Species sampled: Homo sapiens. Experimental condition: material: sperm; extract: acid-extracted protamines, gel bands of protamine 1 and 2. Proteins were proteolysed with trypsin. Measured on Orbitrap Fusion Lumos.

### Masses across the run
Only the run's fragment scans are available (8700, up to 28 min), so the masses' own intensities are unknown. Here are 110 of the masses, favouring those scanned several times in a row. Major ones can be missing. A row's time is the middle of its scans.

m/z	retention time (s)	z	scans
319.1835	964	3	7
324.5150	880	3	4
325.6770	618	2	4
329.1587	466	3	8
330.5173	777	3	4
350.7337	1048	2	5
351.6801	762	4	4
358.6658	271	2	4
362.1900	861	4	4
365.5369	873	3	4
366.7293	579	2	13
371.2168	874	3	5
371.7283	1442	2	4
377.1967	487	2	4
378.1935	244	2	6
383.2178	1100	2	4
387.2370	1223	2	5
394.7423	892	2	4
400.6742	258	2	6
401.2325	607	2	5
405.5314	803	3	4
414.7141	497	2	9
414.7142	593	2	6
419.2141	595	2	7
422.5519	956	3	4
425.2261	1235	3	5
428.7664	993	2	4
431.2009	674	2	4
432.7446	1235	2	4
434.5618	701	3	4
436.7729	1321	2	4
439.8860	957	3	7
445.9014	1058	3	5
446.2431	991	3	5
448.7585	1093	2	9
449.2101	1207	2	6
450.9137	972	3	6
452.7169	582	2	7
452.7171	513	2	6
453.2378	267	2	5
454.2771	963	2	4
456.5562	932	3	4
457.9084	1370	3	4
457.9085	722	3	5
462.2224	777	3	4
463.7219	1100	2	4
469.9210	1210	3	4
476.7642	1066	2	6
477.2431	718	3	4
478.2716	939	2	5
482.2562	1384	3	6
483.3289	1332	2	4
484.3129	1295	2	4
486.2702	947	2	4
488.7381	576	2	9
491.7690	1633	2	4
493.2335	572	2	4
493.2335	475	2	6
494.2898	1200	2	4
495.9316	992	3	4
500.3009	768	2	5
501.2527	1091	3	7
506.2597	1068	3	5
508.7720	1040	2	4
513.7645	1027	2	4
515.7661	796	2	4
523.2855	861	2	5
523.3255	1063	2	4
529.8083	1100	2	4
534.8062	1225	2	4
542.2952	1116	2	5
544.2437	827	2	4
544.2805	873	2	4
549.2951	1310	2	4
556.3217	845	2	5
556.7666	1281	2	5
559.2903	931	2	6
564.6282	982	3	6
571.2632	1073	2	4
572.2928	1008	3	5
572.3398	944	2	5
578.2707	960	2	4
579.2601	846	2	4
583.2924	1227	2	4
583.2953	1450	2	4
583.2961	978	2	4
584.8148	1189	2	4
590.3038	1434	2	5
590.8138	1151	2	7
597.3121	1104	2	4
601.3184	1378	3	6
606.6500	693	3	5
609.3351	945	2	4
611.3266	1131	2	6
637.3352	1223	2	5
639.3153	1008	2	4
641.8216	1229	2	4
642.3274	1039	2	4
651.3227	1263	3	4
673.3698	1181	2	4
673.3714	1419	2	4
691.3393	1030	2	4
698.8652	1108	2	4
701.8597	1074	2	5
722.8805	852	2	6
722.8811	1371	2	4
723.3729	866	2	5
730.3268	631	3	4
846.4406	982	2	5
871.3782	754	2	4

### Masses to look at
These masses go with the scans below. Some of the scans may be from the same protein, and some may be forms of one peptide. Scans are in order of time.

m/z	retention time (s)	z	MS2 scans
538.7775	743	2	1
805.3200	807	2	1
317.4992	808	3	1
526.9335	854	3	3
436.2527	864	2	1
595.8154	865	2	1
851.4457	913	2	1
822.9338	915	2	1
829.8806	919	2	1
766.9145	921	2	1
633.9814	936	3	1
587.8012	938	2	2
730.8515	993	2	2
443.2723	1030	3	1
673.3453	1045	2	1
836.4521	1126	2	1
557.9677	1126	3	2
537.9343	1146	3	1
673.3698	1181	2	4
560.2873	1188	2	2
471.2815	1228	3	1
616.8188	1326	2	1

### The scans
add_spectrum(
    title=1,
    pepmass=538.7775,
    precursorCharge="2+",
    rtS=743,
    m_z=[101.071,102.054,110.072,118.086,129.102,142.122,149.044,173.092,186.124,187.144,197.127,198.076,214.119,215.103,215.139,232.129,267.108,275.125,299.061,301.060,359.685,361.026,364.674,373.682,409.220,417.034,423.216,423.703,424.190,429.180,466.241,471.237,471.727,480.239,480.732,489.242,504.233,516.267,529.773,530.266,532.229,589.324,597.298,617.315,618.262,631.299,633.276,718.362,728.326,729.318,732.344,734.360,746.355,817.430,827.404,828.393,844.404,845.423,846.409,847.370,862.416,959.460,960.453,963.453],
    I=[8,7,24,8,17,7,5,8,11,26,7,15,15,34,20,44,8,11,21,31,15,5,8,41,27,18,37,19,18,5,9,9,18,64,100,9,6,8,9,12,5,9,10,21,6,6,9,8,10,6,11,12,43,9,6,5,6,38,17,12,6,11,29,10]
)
Candidate sequences:
  LTQHHEVNV (99%)
Peak annotations: 101.071 immonium Q, 102.054 immonium E, 110.072 immonium H, 118.086 y1+, 187.144 a2+, 197.127 b2-H2O+, 214.119 y2-H2O+, 215.103 y2-NH3+, 215.139 b2+, 232.129 y2+, 267.108 HE internal, 275.125 HH internal, 364.674 b6-H2O++, 373.682 b6++, 423.216 b7++, 471.237 b8-H2O++, 471.727 b8-NH3++, 480.239 b8++, 504.233 TQHH internal, 529.773 precursor-H2O++, 530.266 precursor-NH3++, 532.229 QHHE internal, 589.324 a5+, 597.298 y5+, 617.315 b5+, 718.362 a6+, 734.360 y6+, 746.355 b6+, 817.430 a7+, 828.393 b7-NH3+, 844.404 y7-H2O+, 845.423 b7+, 862.416 y7+, 959.460 b8+

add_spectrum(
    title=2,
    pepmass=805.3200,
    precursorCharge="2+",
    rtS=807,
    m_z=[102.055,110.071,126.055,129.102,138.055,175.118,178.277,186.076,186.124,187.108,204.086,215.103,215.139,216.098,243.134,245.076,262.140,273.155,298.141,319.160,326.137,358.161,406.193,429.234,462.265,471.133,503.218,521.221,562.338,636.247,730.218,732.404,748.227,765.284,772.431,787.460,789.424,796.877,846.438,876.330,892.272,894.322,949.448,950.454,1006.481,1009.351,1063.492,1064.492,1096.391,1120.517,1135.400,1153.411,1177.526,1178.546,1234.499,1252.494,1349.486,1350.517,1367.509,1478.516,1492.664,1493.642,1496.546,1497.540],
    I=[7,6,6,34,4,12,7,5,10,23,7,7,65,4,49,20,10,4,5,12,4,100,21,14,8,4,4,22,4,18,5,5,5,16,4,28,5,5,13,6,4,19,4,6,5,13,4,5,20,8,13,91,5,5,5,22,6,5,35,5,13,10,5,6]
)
Candidate sequences:
  IEDVGSDEEDDSGKD (99%)
Peak annotations: 102.055 immonium E, 186.124 GK internal, 187.108 DV-CO internal, 215.103 DV internal, 215.139 a2+, 243.134 b2+, 245.076 ED internal, 262.140 y2+, 273.155 SGK internal, 319.160 y3+, 358.161 b3+, 406.193 y4+, 521.221 y5+, 636.247 y6+, 765.284 y7+, 1009.351 y9+, 1096.391 y10+, 1135.400 y11-H2O+, 1153.411 y11+, 1349.486 y13-H2O+, 1367.509 y13+, 1496.546 y14+, 1497.540 y14+ iso1

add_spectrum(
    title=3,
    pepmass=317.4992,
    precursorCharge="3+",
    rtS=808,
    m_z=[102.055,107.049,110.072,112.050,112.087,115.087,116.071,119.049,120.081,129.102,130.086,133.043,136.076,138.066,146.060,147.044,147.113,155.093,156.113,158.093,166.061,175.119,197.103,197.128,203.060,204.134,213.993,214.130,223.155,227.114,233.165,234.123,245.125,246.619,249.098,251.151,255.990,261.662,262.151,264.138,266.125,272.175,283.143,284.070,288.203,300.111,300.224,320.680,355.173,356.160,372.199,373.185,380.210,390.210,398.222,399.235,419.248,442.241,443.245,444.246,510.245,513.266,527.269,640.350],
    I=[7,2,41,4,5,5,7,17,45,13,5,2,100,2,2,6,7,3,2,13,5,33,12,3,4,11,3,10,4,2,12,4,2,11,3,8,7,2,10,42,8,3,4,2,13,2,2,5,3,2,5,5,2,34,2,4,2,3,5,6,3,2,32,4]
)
Candidate sequences:
  YFLHQSR (99%)
Peak annotations: 110.072 immonium H, 112.087 immonium R-NH3, 120.081 immonium F, 136.076 immonium Y, 158.093 y1-NH3+, 175.119 y1+, 223.155 LH-CO internal, 245.125 y2-NH3+, 251.151 LH internal, 262.151 y2+, 264.138 y4++, 266.125 HQ internal, 283.143 a2+, 320.680 y5++, 372.199 y3-H2O+, 373.185 y3-NH3+, 390.210 y3+, 510.245 y4-NH3+, 527.269 y4+, 640.350 y5+

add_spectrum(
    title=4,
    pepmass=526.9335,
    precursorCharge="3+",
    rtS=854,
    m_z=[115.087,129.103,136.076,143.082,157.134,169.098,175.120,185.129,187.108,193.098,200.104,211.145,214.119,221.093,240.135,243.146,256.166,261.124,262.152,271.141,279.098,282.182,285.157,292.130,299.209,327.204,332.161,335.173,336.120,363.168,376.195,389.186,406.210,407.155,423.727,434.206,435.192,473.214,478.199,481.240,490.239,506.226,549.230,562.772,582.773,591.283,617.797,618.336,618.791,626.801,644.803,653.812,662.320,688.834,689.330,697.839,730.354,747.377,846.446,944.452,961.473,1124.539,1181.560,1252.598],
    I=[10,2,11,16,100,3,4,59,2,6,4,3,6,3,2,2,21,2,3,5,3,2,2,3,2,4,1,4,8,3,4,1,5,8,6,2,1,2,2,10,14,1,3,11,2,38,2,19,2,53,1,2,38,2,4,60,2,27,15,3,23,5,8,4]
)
Candidate sequences:
  ALAAAGYDVEKNNSR (99%)
Peak annotations: 115.087 AA-CO internal, 136.076 immonium Y, 143.082 AA internal, 157.134 a2+, 175.120 y1+, 185.129 b2+, 193.098 GY-CO internal, 200.104 AAG internal, 214.119 AAA internal, 221.093 GY internal, 243.146 KN internal, 256.166 b3+, 262.152 y2+, 271.141 AAAG internal, 279.098 YD internal, 292.130 AGY internal, 299.209 a4+, 327.204 b4+, 336.120 GYD internal, 363.168 AAGY internal, 376.195 y3+, 407.155 AGYD internal, 423.727 y7++, 435.192 GYDV internal, 473.214 y4-NH3+, 481.240 y8++, 490.239 y4+, 562.772 y9++, 582.773 y10-NH3++, 591.283 y10++, 617.797 y11-H2O++, 626.801 y11++, 653.812 y12-NH3++, 662.320 y12++, 688.834 y13-H2O++, 689.330 y13-NH3++, 697.839 y13++, 730.354 y6-NH3+, 747.377 y6+, 846.446 y7+, 944.452 y8-NH3+, 961.473 b10+, 1124.539 y9+, 1181.560 y10+, 1252.598 y11+

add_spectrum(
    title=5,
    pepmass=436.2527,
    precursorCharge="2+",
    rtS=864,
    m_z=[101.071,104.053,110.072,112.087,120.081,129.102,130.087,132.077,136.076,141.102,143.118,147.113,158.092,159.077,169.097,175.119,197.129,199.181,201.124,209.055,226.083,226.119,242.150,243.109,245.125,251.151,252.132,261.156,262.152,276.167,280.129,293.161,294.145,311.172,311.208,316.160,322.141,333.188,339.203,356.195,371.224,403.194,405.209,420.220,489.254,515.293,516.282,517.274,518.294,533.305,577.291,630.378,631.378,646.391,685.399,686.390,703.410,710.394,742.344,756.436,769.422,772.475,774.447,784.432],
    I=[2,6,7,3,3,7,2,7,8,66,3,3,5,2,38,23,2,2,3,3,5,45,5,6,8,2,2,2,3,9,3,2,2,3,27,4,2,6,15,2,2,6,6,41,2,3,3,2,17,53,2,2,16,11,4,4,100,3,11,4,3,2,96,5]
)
Candidate sequences:
  PAGLISASR (99%)
Peak annotations: 112.087 immonium R-NH3, 141.102 a2+, 158.092 y1-NH3+, 159.077 SA internal, 169.097 b2+, 175.119 y1+, 201.124 IS internal, 226.119 b3+, 242.150 AGL internal, 245.125 y2-NH3+, 262.152 y2+, 311.208 a4+, 316.160 y3-NH3+, 333.188 y3+, 339.203 b4+, 403.194 y4-NH3+, 420.220 y4+, 515.293 y5-H2O+, 516.282 y5-NH3+, 533.305 y5+, 646.391 y6+, 685.399 y7-H2O+, 686.390 y7-NH3+, 703.410 y7+, 756.436 y8-H2O+, 774.447 y8+

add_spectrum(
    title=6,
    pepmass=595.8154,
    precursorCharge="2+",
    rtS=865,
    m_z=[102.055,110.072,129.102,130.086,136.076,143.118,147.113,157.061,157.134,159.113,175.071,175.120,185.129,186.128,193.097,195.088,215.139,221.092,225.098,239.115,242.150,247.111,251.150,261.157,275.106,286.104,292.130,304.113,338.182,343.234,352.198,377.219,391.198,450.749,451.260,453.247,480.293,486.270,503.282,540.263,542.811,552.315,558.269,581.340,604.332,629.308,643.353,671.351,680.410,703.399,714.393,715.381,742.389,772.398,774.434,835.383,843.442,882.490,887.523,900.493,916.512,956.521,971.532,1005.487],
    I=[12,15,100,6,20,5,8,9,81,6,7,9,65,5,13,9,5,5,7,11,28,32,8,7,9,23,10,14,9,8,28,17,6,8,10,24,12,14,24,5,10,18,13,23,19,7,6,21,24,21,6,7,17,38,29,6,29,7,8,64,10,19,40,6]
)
Candidate sequences:
  SSELAVTPSTAK (99%)
Peak annotations: 102.055 immonium E, 129.102 y1-H2O+, 130.086 y1-NH3+, 147.113 y1+, 157.061 b2-H2O+, 175.071 b2+, 286.104 b3-H2O+, 304.113 b3+, 352.198 y7++, 503.282 y5+, 604.332 y6+, 703.399 y7+, 774.434 y8+, 887.523 y9+

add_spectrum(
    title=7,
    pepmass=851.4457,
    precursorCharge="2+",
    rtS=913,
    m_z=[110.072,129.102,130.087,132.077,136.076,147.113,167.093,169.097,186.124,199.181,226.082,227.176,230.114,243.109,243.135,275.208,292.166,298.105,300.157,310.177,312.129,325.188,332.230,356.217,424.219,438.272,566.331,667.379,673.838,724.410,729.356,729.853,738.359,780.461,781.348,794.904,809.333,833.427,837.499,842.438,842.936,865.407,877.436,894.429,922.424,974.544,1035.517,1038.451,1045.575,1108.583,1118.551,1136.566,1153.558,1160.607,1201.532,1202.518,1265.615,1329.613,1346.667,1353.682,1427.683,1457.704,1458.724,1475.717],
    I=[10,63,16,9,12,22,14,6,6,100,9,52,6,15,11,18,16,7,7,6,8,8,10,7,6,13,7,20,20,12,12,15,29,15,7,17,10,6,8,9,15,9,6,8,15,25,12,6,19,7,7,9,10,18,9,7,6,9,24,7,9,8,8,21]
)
Candidate sequences:
  LLEGEDAH(+57.02)LTQYKK (75%)
  something else (25%)
Peak annotations: 110.072 immonium H, 129.102 y1-H2O+, 130.087 y1-NH3+, 136.076 immonium Y, 147.113 y1+, 199.181 a2+, 227.176 b2+, 230.114 TQ internal, 243.135 LE internal, 275.208 y2+, 292.166 YK internal, 300.157 LEG internal, 356.217 b3+, 438.272 y3+, 566.331 y4+, 667.379 y5+, 673.838 y11++, 729.356 y12-H2O++, 729.853 y12-NH3++, 738.359 y12++, 780.461 y6+, 794.904 y13++, 842.438 precursor-H2O++, 842.936 precursor-NH3++, 894.429 a8+, 922.424 b8+, 974.544 y7+, 1035.517 b9+, 1045.575 y8+, 1118.551 b10-H2O+, 1136.566 b10+, 1160.607 y9+, 1346.667 y11+, 1427.683 b12+, 1457.704 y12-H2O+, 1475.717 y12+

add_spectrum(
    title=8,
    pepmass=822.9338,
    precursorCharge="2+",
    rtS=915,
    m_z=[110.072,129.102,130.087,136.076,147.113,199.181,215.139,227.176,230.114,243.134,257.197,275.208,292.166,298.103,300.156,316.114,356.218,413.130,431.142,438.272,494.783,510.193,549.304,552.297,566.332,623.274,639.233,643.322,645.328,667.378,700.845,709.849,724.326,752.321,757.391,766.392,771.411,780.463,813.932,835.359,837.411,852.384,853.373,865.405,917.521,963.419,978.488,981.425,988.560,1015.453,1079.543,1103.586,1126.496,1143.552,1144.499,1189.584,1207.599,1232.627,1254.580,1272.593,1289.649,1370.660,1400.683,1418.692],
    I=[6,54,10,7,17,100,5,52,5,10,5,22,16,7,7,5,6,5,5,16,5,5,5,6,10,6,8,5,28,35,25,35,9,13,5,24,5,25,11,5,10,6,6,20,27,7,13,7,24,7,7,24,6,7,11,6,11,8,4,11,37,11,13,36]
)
Candidate sequences:
  LLEGEDAHLTQYKK (99%)
Peak annotations: 110.072 immonium H, 129.102 y1-H2O+, 130.087 y1-NH3+, 136.076 immonium Y, 147.113 y1+, 199.181 a2+, 215.139 LT internal, 227.176 b2+, 230.114 TQ internal, 243.134 LE internal, 257.197 y2-H2O+, 275.208 y2+, 292.166 YK internal, 298.103 EGE-H2O internal, 300.156 LEG internal, 316.114 EGE internal, 356.218 b3+, 431.142 EGED internal, 438.272 y3+, 494.783 y8++, 549.304 y4-NH3+, 552.297 y9++, 566.332 y4+, 645.328 y11++, 667.378 y5+, 700.845 y12-H2O++, 709.849 y12++, 757.391 y13-H2O++, 766.392 y13++, 780.463 y6+, 813.932 precursor-H2O++, 837.411 a8+, 865.405 b8+, 917.521 y7+, 978.488 b9+, 988.560 y8+, 1079.543 b10+, 1103.586 y9+, 1189.584 b11-H2O+, 1207.599 b11+, 1232.627 y10+, 1289.649 y11+, 1370.660 b12+, 1400.683 y12-H2O+, 1418.692 y12+

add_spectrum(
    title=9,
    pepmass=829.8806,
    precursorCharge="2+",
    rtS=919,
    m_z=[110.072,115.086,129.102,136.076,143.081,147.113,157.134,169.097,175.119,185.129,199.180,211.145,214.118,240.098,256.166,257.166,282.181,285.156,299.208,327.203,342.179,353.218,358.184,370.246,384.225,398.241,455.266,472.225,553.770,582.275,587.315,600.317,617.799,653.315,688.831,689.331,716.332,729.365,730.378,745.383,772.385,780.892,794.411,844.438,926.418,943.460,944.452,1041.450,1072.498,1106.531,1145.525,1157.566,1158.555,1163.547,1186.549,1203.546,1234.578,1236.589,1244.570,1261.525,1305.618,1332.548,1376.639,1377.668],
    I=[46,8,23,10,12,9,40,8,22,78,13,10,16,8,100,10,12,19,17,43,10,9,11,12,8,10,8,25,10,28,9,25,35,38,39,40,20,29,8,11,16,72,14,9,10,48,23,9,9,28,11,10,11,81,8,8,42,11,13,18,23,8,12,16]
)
Against scan 4, the neutral mass is about 79.97 Da heavier. Shared peaks include that scan's b2+, b3+, b4+ and y1+. Moved by the same mass: that scan's y7+ to 926.418, y10+ to 1261.525, y11+ to 1332.548.
Candidate sequences:
  ALAAAGYDVEKNNS(+79.97)R (98%)
Peak annotations: 115.086 AA-CO internal, 136.076 immonium Y, 143.081 AA internal, 157.134 a2+, 175.119 y1+, 185.129 b2+, 214.118 AAA internal, 256.166 b3+, 299.208 a4+, 327.203 b4+, 358.184 y3-H3PO4+, 370.246 a5+, 398.241 b5+, 455.266 b6+, 472.225 y4-H3PO4+, 553.770 y9-H3PO4++, 582.275 y10-H3PO4++, 600.317 b7-H2O+, 617.799 y11-H3PO4++, 653.315 y12-H3PO4++, 688.831 y13-H3PO4++, 689.331 y13-H3PO4++ iso1, 729.365 y6-H3PO4+, 745.383 y14-H3PO4++, 780.892 precursor-H3PO4++, 926.418 y7+, 943.460 b10-H2O+, 1041.450 y8+, 1106.531 y9-H3PO4+, 1163.547 y10-H3PO4+, 1234.578 y11-H3PO4+, 1261.525 y10+, 1305.618 y12-H3PO4+, 1332.548 y11+, 1376.639 y13-H3PO4+

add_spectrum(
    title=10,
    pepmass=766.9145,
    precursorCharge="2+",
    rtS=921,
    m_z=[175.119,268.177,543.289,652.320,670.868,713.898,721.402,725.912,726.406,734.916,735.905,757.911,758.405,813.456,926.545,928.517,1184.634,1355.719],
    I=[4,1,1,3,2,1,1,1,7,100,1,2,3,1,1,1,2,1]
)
Candidate sequences:
  KREELSNVLAAM(+15.99)R (60%)
  something else (40%)
Peak annotations: 175.119 y1+, 268.177 b2-NH3+, 543.289 b4+, 734.916 precursor-CH4SO++, 757.911 precursor-H2O++, 758.405 precursor-NH3++, 813.456 y8-CH4SO+, 926.545 y9-CH4SO+, 1184.634 y11-CH4SO+

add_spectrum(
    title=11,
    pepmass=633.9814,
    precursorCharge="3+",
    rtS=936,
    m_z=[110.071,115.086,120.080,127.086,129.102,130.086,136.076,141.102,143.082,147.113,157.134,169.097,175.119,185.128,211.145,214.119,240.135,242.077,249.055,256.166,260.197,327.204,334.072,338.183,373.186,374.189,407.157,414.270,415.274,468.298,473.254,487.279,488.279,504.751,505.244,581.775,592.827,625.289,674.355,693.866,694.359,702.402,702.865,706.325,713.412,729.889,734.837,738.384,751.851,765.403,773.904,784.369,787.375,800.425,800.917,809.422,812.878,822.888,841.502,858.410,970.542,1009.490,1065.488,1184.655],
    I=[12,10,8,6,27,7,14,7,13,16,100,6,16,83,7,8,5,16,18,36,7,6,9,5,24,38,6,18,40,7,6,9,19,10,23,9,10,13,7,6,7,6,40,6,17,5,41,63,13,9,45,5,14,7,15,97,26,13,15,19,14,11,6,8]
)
Relative to scan 9, this peptide measures about 241.18 Da heavier. Recurring here: scan 9's b2+, b3+ and b4+.
Candidate sequences:
  ALAAAGYDVEKNNS(+79.97)RIK (95%)
Peak annotations: 115.086 AA-CO internal, 129.102 y1-H2O+, 130.086 y1-NH3+, 136.076 immonium Y, 143.082 AA internal, 147.113 y1+, 157.134 a2+, 185.128 b2+, 214.119 AAA internal, 256.166 b3+, 260.197 y2+, 327.204 b4+, 407.157 AGYD internal, 592.827 y10-H3PO4++, 674.355 y11-H3PO4++, 702.865 y12-H3PO4++, 713.412 y6-H3PO4+, 738.384 y13-H3PO4++, 751.851 y12++, 773.904 y14-H3PO4++, 787.375 y13++, 809.422 y15-H3PO4++, 822.888 y14++, 841.502 y7-H3PO4+, 858.410 y15++, 970.542 y8-H3PO4+

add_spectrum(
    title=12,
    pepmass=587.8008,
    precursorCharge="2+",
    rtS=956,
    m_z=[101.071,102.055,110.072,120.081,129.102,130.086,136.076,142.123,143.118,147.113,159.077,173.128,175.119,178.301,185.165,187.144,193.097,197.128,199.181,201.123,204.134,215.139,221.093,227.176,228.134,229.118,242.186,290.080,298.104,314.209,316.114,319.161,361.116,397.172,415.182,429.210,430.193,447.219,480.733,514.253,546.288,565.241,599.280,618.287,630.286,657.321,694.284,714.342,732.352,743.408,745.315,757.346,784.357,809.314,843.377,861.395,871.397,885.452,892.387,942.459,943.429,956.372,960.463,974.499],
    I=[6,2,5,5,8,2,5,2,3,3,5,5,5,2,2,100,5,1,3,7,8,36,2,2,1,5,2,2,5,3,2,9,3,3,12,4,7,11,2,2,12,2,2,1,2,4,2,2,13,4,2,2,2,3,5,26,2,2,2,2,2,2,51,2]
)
Candidate sequences:
  TIVEE(+57.02)VQDGK (90%)
Peak annotations: 101.071 immonium Q, 102.055 immonium E, 129.102 y1-H2O+, 130.086 y1-NH3+, 147.113 y1+, 187.144 a2+, 197.128 b2-H2O+, 201.123 VE-CO internal, 204.134 y2+, 215.139 b2+, 228.134 VQ internal, 229.118 VE internal, 298.104 EE(+57.02)-H2O internal, 314.209 b3+, 316.114 EE(+57.02) internal, 319.161 y3+, 397.172 VEE(+57.02)-H2O internal, 415.182 VEE(+57.02) internal, 429.210 y4-H2O+, 430.193 y4-NH3+, 447.219 y4+, 480.733 y8++, 514.253 VEE(+57.02)V internal, 546.288 y5+, 714.342 y6-H2O+, 732.352 y6+, 843.377 y7-H2O+, 861.395 y7+, 942.459 y8-H2O+, 943.429 y8-NH3+, 960.463 y8+

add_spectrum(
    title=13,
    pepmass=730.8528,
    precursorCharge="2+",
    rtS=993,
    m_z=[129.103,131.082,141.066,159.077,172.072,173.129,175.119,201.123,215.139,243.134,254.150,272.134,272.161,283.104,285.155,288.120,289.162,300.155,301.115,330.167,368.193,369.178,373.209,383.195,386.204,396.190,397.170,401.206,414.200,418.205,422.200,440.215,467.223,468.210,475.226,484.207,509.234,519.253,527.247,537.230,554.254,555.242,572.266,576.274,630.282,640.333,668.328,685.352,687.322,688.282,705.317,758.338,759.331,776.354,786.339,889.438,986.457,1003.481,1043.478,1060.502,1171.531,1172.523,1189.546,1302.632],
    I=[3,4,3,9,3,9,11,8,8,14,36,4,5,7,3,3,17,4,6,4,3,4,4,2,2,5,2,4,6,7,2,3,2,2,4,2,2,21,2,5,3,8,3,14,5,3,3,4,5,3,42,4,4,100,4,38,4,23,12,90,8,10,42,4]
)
Candidate sequences:
  ASLEGNLAETE(+57.02)NR (40%)
  ASLEGNLAE(+57.02)TENR (35%)
  something else (25%)
The fragments leave the site open.
Peak annotations (first sequence): 131.082 a2+, 141.066 b2-H2O+, 159.077 b2+, 172.072 GN internal, 173.129 SL-CO internal, 175.119 y1+, 201.123 SL internal, 215.139 LE-CO internal, 243.134 LE internal, 254.150 b3-H2O+, 272.134 y2-NH3+, 272.161 b3+, 283.104 E(+57.02)N-H2O internal, 285.155 GNL internal, 288.120 TE(+57.02) internal, 289.162 y2+, 300.155 LEG internal, 301.115 E(+57.02)N internal, 330.167 SLE internal, 373.209 a4+, 383.195 b4-H2O+, 401.206 b4+, 414.200 LEGN internal, 440.215 b5-H2O+, 475.226 y3+, 554.254 b6-H2O+, 555.242 b6-NH3+, 572.266 b6+, 576.274 y4+, 668.328 b7-NH3+, 685.352 b7+, 705.317 y5+, 758.338 y6-H2O+, 759.331 y6-NH3+, 776.354 y6+, 889.438 y7+, 986.457 y8-NH3+, 1003.481 y8+, 1043.478 y9-NH3+, 1060.502 y9+, 1171.531 y10-H2O+, 1189.546 y10+, 1302.632 y11+

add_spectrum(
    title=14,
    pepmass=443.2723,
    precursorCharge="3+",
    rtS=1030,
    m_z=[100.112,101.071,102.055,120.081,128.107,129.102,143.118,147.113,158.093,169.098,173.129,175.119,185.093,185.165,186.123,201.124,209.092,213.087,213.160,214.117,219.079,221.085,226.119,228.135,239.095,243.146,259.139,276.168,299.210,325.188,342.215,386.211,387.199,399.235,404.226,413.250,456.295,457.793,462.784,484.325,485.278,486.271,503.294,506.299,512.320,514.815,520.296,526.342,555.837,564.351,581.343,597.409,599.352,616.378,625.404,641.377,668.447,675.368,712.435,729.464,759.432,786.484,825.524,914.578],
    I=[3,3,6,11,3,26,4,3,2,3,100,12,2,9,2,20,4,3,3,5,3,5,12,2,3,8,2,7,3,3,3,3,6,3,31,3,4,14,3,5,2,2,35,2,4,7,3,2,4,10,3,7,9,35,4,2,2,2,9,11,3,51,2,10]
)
Candidate sequences:
  SLVNKGILVQTR (99%)
Peak annotations: 101.071 immonium Q, 158.093 y1-NH3+, 173.129 a2+, 175.119 y1+, 185.165 LV-CO internal, 186.123 KG internal, 201.124 b2+, 213.160 LV internal, 214.117 VN internal, 228.135 VQ internal, 243.146 y4-H2O++, 259.139 y2-NH3+, 276.168 y2+, 299.210 KGI internal, 342.215 VNK internal, 386.211 y3-H2O+, 387.199 y3-NH3+, 399.235 VNKG internal, 404.226 y3+, 413.250 NKGI internal, 457.793 y8++, 485.278 y4-H2O+, 486.271 y4-NH3+, 503.294 y4+, 506.299 y9-NH3++, 514.815 y9++, 555.837 y10-NH3++, 564.351 y10++, 581.343 b6-H2O+, 599.352 b6+, 616.378 y5+, 712.435 b7+, 729.464 y6+, 786.484 y7+, 825.524 b8+, 914.578 y8+

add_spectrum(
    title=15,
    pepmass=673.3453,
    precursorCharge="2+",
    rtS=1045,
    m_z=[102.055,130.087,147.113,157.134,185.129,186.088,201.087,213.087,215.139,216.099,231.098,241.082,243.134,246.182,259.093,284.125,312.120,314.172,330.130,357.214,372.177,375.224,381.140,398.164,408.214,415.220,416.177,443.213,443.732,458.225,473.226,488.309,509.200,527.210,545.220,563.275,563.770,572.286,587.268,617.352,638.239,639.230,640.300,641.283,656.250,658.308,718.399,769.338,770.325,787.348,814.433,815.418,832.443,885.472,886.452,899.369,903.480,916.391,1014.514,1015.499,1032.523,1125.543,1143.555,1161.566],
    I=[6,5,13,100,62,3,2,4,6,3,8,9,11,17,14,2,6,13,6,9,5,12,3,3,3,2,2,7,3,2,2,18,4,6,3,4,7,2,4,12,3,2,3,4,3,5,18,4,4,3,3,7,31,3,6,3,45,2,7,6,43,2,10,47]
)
Candidate sequences:
  ALEEANTELEVK (99%)
Peak annotations: 102.055 immonium E, 130.087 y1-NH3+, 147.113 y1+, 157.134 a2+, 185.129 b2+, 186.088 AN internal, 201.087 EA internal, 213.087 TE-H2O internal, 215.139 LE-CO internal, 216.099 NT internal, 231.098 TE internal, 241.082 EE-H2O internal, 243.134 LE internal, 246.182 y2+, 259.093 EE internal, 312.120 EEA-H2O internal, 314.172 b3+, 330.130 EEA internal, 357.214 y3-H2O+, 372.177 LEE internal, 375.224 y3+, 408.214 y7-NH3++, 415.220 a4+, 416.177 EANT internal, 443.213 b4+, 443.732 y8-NH3++, 458.225 NTEL internal, 473.226 TELE internal, 488.309 y4+, 572.286 y10-H2O++, 617.352 y5+, 718.399 y6+, 814.433 y7-H2O+, 815.418 y7-NH3+, 832.443 y7+, 885.472 y8-H2O+, 886.452 y8-NH3+, 903.480 y8+, 1014.514 y9-H2O+, 1015.499 y9-NH3+, 1032.523 y9+, 1143.555 y10-H2O+, 1161.566 y10+

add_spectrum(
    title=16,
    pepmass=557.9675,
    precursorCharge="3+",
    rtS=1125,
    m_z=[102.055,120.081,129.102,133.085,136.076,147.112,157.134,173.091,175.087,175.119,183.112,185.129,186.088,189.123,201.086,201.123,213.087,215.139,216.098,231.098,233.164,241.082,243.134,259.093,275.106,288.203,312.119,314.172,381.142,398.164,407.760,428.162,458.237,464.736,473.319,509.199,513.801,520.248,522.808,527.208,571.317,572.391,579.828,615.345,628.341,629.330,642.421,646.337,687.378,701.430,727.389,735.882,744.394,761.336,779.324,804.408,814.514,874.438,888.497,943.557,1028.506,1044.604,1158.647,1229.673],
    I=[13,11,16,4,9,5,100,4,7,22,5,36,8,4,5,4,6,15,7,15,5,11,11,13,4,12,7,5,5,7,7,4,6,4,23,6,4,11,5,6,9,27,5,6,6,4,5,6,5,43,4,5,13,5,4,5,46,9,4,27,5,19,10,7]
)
Compared with scan 15, this peptide measures about 326.20 Da heavier. Recurring here: scan 15's b2+ and b3+. Shifted by that mass: scan 15's y1+ to 473.319 (y3+ here), y2+ to 572.391 (y4+ here), y3+ to 701.430 (y5+ here), y4+ to 814.514 (y6+ here), y5+ to 943.557 (y7+ here).
Candidate sequences:
  ALEEANTELEVK(+57.02)IR (90%)
Peak annotations: 102.055 immonium E, 157.134 a2+, 173.091 EA-CO internal, 175.119 y1+, 185.129 b2+, 186.088 AN internal, 201.086 EA internal, 213.087 TE-H2O internal, 215.139 LE-CO internal, 216.098 NT internal, 231.098 TE internal, 241.082 EE-H2O internal, 243.134 LE internal, 259.093 EE internal, 288.203 y2+, 314.172 b3+, 407.760 y6++, 473.319 y3+, 513.801 y8-H2O++, 522.808 y8++, 571.317 y9-NH3++, 572.391 y4+, 579.828 y9++, 615.345 y10++, 701.430 y5+, 735.882 y12-NH3++, 744.394 y12++, 814.514 y6+, 943.557 y7+, 1044.604 y8+, 1158.647 y9+, 1229.673 y10+

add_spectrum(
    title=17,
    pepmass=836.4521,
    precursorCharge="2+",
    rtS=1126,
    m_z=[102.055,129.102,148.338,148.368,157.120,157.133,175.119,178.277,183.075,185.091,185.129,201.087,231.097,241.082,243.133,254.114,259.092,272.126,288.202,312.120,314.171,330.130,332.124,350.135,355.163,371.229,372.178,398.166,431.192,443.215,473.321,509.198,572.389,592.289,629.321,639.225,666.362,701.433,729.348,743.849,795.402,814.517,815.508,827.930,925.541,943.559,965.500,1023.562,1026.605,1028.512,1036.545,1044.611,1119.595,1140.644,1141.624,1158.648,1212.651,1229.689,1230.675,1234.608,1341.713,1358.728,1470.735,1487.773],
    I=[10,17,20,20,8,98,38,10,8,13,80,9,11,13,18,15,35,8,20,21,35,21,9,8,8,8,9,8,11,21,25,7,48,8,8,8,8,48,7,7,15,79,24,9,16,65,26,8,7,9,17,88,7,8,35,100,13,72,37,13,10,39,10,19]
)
Same neutral mass as scan 16, at another charge and at about the same time. Shared peaks include scan 16's y3+, y4+, y5+, y6+, y7+, y8+, y9+ and y10+.
Candidate sequences:
  ALEEANTELEVK(+57.02)IR (90%)
Peak annotations: 102.055 immonium E, 157.133 a2+, 175.119 y1+, 183.075 EA-H2O internal, 185.129 b2+, 201.087 EA internal, 231.097 TE internal, 241.082 EE-H2O internal, 243.133 LE internal, 259.092 EE internal, 288.202 y2+, 312.120 EEA-H2O internal, 314.171 b3+, 330.130 EEA internal, 372.178 LEE internal, 443.215 b4+, 473.321 y3+, 572.389 y4+, 701.433 y5+, 729.348 b7+, 814.517 y6+, 827.930 precursor-NH3++, 925.541 y7-H2O+, 943.559 y7+, 1026.605 y8-H2O+, 1044.611 y8+, 1140.644 y9-H2O+, 1141.624 y9-NH3+, 1158.648 y9+, 1212.651 y10-NH3+, 1229.689 y10+, 1341.713 y11-NH3+, 1358.728 y11+, 1470.735 y12-NH3+, 1487.773 y12+

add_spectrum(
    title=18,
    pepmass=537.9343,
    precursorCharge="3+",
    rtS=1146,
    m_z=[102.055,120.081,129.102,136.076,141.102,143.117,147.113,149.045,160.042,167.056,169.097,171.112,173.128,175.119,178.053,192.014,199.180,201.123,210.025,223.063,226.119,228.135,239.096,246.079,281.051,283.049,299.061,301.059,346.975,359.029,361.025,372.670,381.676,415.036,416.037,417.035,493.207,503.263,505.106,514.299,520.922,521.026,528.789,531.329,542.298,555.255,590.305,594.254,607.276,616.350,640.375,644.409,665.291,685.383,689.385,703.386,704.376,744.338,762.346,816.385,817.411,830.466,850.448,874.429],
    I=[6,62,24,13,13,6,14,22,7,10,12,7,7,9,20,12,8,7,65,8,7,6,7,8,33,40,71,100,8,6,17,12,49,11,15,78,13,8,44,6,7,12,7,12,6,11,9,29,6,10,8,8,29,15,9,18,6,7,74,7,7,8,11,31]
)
Candidate sequences:
  M(+15.99)KLNISFPATGC(+57.02)Q(+0.98)K (98%)
Peak annotations: 120.081 immonium F, 129.102 y1-H2O+, 147.113 y1+, 372.670 y7-H2O++, 381.676 y7++, 493.207 y4+, 503.263 b4+, 594.254 y5+, 616.350 b5+, 665.291 y6+, 703.386 b6+, 744.338 y7-H2O+, 762.346 y7+, 850.448 b7+

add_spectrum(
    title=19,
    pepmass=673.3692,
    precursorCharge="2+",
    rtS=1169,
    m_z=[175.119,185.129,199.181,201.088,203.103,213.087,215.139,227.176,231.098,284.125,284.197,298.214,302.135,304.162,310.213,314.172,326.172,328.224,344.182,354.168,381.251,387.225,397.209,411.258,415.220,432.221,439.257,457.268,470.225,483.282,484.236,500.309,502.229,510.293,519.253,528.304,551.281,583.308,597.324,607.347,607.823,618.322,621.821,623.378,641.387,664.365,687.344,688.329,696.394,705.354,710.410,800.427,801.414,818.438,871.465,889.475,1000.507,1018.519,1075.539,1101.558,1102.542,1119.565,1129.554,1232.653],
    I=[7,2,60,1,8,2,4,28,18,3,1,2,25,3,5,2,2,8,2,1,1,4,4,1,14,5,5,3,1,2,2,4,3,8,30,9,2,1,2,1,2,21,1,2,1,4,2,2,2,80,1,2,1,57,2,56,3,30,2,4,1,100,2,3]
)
Candidate sequences:
  LITEALSVSQER (99%)
Peak annotations: 175.119 y1+, 185.129 AL internal, 199.181 a2+, 201.088 EA internal, 203.103 TE-CO internal, 213.087 TE-H2O internal, 215.139 IT internal, 227.176 b2+, 231.098 TE internal, 284.125 TEA-H2O internal, 302.135 TEA internal, 304.162 y2+, 310.213 b3-H2O+, 314.172 EAL internal, 326.172 ITE-H2O internal, 328.224 b3+, 344.182 ITE internal, 387.225 LSVS internal, 415.220 ITEA internal, 432.221 y3+, 439.257 b4-H2O+, 457.268 b4+, 500.309 a5+, 502.229 y4-NH3+, 510.293 b5-H2O+, 519.253 y4+, 528.304 b5+, 551.281 y10-H2O++, 607.823 y11-H2O++, 618.322 y5+, 623.378 b6-H2O+, 641.387 b6+, 664.365 precursor-H2O++, 687.344 y6-H2O+, 688.329 y6-NH3+, 705.354 y6+, 710.410 b7-H2O+, 800.427 y7-H2O+, 801.414 y7-NH3+, 818.438 y7+, 871.465 y8-H2O+, 889.475 y8+, 1000.507 y9-H2O+, 1018.519 y9+, 1101.558 y10-H2O+, 1102.542 y10-NH3+, 1119.565 y10+, 1232.653 y11+

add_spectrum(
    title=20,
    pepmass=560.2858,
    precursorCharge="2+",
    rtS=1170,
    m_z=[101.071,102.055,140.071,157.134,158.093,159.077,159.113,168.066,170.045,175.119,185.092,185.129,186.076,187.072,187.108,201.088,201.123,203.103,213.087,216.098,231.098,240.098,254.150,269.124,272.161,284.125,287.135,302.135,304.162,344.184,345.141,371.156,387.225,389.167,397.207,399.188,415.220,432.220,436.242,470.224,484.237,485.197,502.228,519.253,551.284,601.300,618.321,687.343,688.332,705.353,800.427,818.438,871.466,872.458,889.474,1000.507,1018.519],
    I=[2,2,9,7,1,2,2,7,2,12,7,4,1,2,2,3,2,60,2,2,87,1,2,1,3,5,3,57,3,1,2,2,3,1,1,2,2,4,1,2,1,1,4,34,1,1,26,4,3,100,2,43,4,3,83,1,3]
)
Against scan 19, this peptide measures about 226.17 Da lighter. Shared peaks include scan 19's y2+, y3+, y4+, y5+, y6+, y7+, y8+ and y9+. Moved by the same mass: scan 19's b4+ to 231.098 (b2+ here), b5+ to 302.135 (b3+ here), b6+ to 415.220 (b4+ here).
Candidate sequences:
  TEALSVSQER (99%)
Peak annotations: 101.071 immonium Q, 102.055 immonium E, 157.134 AL-CO internal, 158.093 y1-NH3+, 159.113 SV-CO internal, 175.119 y1+, 185.129 AL internal, 187.108 SV internal, 201.088 EA internal, 201.123 LS internal, 203.103 a2+, 213.087 b2-H2O+, 216.098 SQ internal, 231.098 b2+, 254.150 ALS-H2O internal, 272.161 ALS internal, 284.125 b3-H2O+, 287.135 y2-NH3+, 302.135 b3+, 304.162 y2+, 345.141 SQE internal, 387.225 a4+, 397.207 b4-H2O+, 415.220 b4+, 432.220 y3+, 484.237 b5-H2O+, 502.228 y4-NH3+, 519.253 y4+, 551.284 precursor-H2O++, 601.300 y5-NH3+, 618.321 y5+, 687.343 y6-H2O+, 688.332 y6-NH3+, 705.353 y6+, 800.427 y7-H2O+, 818.438 y7+, 871.466 y8-H2O+, 889.474 y8+, 1000.507 y9-H2O+, 1018.519 y9+

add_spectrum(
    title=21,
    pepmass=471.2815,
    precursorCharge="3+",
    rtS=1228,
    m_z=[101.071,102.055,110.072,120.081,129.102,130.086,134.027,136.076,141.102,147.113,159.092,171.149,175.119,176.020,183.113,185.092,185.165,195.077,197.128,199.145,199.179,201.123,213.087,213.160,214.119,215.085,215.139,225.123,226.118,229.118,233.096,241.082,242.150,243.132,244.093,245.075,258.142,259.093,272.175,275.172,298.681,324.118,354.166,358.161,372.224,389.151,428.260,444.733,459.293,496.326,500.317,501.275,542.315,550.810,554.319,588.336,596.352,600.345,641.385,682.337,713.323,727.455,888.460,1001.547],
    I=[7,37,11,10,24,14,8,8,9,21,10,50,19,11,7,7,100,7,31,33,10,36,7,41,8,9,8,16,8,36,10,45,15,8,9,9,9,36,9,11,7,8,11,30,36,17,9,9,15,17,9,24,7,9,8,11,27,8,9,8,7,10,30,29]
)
Candidate sequences:
  LVVVLC(+57.02)N(+0.98)LKPQK (98%)
Peak annotations: 101.071 immonium Q, 129.102 y1-H2O+, 130.086 y1-NH3+, 147.113 y1+, 185.165 a2+, 213.160 b2+, 242.150 y4-NH3++, 258.142 y2-NH3+, 275.172 y2+, 372.224 y3+, 389.151 LC(+57.02)N(+0.98) internal, 444.733 y7++, 500.317 y4+, 501.275 y8++, 550.810 y9++, 600.345 y10++, 888.460 y7+, 1001.547 y8+

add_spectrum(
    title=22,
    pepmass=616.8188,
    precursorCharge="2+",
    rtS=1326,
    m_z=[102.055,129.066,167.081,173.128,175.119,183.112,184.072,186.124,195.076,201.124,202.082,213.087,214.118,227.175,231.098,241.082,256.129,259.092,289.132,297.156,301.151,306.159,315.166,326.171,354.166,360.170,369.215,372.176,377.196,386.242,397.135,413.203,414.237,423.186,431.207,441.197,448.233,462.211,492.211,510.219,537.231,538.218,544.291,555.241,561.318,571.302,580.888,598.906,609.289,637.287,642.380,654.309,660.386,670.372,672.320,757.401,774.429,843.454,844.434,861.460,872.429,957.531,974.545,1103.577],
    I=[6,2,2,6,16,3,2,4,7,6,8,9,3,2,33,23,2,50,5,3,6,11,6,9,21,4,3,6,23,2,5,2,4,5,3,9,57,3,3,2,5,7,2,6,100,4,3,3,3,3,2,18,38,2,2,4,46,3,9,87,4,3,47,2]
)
Candidate sequences:
  EELSNVLAAMR (99%)
Peak annotations: 102.055 a1+, 173.128 LS-CO internal, 175.119 y1+, 183.112 LS-H2O internal, 184.072 SN-H2O internal, 186.124 NV-CO internal, 201.124 LS internal, 202.082 SN internal, 214.118 NV internal, 231.098 a2+, 241.082 b2-H2O+, 259.092 b2+, 289.132 y2-NH3+, 297.156 LSN-H2O internal, 301.151 SNV internal, 306.159 y2+, 315.166 LSN internal, 354.166 b3-H2O+, 360.170 y3-NH3+, 372.176 b3+, 377.196 y3+, 414.237 LSNV internal, 431.207 y4-NH3+, 441.197 b4-H2O+, 448.233 y4+, 544.291 y5-NH3+, 555.241 b5-H2O+, 561.318 y5+, 654.309 b6-H2O+, 660.386 y6+, 672.320 b6+, 757.401 y7-NH3+, 774.429 y7+, 843.454 y8-H2O+, 844.434 y8-NH3+, 861.460 y8+, 974.545 y9+, 1103.577 y10+

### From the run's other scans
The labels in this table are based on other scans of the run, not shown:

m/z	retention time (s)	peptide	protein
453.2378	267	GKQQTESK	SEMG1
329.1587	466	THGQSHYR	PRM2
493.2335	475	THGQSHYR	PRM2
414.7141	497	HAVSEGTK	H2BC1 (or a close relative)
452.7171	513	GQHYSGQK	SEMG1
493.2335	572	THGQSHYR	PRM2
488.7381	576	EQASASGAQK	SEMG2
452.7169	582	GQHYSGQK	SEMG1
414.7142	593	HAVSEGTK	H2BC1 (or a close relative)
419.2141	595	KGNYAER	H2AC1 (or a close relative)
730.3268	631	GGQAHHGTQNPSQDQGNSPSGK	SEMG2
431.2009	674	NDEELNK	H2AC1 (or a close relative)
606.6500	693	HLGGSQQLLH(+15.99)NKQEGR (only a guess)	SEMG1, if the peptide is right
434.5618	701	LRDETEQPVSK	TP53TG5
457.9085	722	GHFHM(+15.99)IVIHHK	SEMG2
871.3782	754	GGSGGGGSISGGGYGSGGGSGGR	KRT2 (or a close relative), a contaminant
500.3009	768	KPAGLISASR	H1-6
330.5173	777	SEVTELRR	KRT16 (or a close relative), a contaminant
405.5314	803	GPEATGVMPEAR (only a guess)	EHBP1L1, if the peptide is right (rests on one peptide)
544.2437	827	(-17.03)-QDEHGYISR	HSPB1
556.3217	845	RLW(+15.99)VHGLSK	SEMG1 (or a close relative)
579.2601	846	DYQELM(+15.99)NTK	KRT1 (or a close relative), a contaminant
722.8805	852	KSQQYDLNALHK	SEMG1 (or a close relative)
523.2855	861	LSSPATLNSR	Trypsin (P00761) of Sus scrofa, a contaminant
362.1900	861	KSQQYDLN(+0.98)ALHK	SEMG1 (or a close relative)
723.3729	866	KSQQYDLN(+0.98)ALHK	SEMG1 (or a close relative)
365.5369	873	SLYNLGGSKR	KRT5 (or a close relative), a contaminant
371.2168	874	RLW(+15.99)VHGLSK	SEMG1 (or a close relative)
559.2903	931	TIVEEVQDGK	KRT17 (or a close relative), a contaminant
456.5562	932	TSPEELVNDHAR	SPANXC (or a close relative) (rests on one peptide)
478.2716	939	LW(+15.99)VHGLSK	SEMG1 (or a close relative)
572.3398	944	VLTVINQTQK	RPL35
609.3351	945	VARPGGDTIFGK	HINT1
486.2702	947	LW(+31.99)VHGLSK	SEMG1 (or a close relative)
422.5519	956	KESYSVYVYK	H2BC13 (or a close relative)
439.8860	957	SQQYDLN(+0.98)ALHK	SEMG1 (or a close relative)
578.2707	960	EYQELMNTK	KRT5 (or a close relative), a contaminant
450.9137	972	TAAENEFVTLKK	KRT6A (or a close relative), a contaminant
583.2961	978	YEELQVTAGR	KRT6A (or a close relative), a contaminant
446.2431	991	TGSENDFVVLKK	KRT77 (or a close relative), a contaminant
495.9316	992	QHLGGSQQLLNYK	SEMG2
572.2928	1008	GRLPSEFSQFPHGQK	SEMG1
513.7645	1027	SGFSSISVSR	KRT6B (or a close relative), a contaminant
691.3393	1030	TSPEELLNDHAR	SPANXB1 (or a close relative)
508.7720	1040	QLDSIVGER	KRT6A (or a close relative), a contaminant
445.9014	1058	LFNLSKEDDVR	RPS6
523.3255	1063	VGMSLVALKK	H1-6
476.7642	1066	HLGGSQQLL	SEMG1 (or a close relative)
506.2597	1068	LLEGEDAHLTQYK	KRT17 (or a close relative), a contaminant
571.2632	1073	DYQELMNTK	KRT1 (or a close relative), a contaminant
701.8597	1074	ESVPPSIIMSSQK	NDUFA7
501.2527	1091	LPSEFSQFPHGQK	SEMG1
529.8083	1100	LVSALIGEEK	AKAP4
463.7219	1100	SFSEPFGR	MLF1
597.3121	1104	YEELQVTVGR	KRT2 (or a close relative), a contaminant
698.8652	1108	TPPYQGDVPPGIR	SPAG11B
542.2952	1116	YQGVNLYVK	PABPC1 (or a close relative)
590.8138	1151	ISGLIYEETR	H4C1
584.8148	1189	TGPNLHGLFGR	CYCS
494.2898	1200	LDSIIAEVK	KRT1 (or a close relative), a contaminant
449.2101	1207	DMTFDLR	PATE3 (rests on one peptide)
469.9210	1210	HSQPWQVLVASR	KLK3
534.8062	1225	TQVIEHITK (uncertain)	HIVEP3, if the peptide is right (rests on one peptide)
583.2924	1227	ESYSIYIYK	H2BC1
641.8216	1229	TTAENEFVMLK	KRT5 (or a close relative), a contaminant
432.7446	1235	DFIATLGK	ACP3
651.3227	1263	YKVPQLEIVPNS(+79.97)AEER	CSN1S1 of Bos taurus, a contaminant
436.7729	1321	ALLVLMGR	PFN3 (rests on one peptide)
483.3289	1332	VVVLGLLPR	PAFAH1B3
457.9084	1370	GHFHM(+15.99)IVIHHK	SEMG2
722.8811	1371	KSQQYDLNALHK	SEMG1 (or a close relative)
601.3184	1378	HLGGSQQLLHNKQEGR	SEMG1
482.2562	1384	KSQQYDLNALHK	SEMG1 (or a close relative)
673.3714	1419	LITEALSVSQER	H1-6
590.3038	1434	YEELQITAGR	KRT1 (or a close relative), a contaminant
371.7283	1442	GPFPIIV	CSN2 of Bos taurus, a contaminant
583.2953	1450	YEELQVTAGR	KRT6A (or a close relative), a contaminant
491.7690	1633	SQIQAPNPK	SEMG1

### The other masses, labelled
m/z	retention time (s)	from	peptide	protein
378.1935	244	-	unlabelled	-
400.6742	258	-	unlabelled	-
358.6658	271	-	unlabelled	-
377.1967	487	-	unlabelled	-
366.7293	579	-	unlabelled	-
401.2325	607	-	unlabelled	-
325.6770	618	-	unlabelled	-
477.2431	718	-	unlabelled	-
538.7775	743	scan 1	LTQHHEVNV	H1-6
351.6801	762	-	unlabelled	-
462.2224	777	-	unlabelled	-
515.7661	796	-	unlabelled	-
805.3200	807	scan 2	IEDVGSDEEDDSGKD	HSP90AB1 (or a close relative)
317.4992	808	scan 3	YFLHQSR	FTMT
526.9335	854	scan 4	ALAAAGYDVEKNNSR	H1-6 (or a close relative)
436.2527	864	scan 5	PAGLISASR	H1-6
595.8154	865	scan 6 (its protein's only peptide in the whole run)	SSELAVTPSTAK	SRRM5 (rests on one peptide)
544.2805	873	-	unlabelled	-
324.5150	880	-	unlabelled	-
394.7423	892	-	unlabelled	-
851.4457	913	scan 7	LLEGEDAH(+57.02)LTQYKK (uncertain)	KRT17 (or a close relative), a contaminant, if the peptide is right
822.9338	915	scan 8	LLEGEDAHLTQYKK	KRT17 (or a close relative), a contaminant
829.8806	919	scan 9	ALAAAGYDVEKNNS(+79.97)R	H1-6 (or a close relative)
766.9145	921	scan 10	KREELSNVLAAM(+15.99)R (uncertain)	RPL36, if the peptide is right
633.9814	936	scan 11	ALAAAGYDVEKNNS(+79.97)RIK	H1-6 (or a close relative)
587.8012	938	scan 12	TIVEE(+57.02)VQDGK	KRT17 (or a close relative), a contaminant
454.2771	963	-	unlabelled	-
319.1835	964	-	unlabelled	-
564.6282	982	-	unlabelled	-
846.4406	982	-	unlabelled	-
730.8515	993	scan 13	ASLEGNLAETE(+57.02)NR (only a guess)	KRT17 (or a close relative), a contaminant, if the peptide is right
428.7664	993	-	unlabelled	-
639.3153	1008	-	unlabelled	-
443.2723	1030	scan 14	SLVNKGILVQTR	H1-6
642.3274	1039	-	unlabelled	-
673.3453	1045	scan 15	ALEEANTELEVK	KRT17 (or a close relative), a contaminant
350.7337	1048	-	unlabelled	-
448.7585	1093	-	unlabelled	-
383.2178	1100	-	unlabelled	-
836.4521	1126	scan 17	ALEEANTELEVK(+57.02)IR	KRT17 (or a close relative), a contaminant
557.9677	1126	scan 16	ALEEANTELEVK(+57.02)IR	KRT17 (or a close relative), a contaminant
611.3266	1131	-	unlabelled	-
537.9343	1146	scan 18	M(+15.99)KLNISFPATGC(+57.02)Q(+0.98)K	RPS6
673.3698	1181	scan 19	LITEALSVSQER	H1-6
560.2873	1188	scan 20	TEALSVSQER	H1-6
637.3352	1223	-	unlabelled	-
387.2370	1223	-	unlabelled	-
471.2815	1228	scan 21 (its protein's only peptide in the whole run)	LVVVLC(+57.02)N(+0.98)LKPQK	YARS1 (rests on one peptide)
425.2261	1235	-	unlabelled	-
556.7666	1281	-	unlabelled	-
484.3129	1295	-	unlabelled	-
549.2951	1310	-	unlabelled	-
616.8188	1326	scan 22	EELSNVLAAMR	RPL36

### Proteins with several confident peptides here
- Scans 1, 4, 5, 9, 11, 14, 19 and 20: 7 peptides of Histone H1t (H1-6, P22492). These scans cover residues 29-37, 47-58, 69-85, 90-101 and 192-200 of its 207 residues. 2 of the peptides could also come from a close relative.
- Scans 8, 12, 15, 16 and 17: 4 peptides of Keratin, type I cytoskeletal 17 (KRT17, Q04695), a common contaminant. These scans cover residues 104-117, 387-400 and 410-419 of its 432 residues. Scans 7 and 13 may belong here too.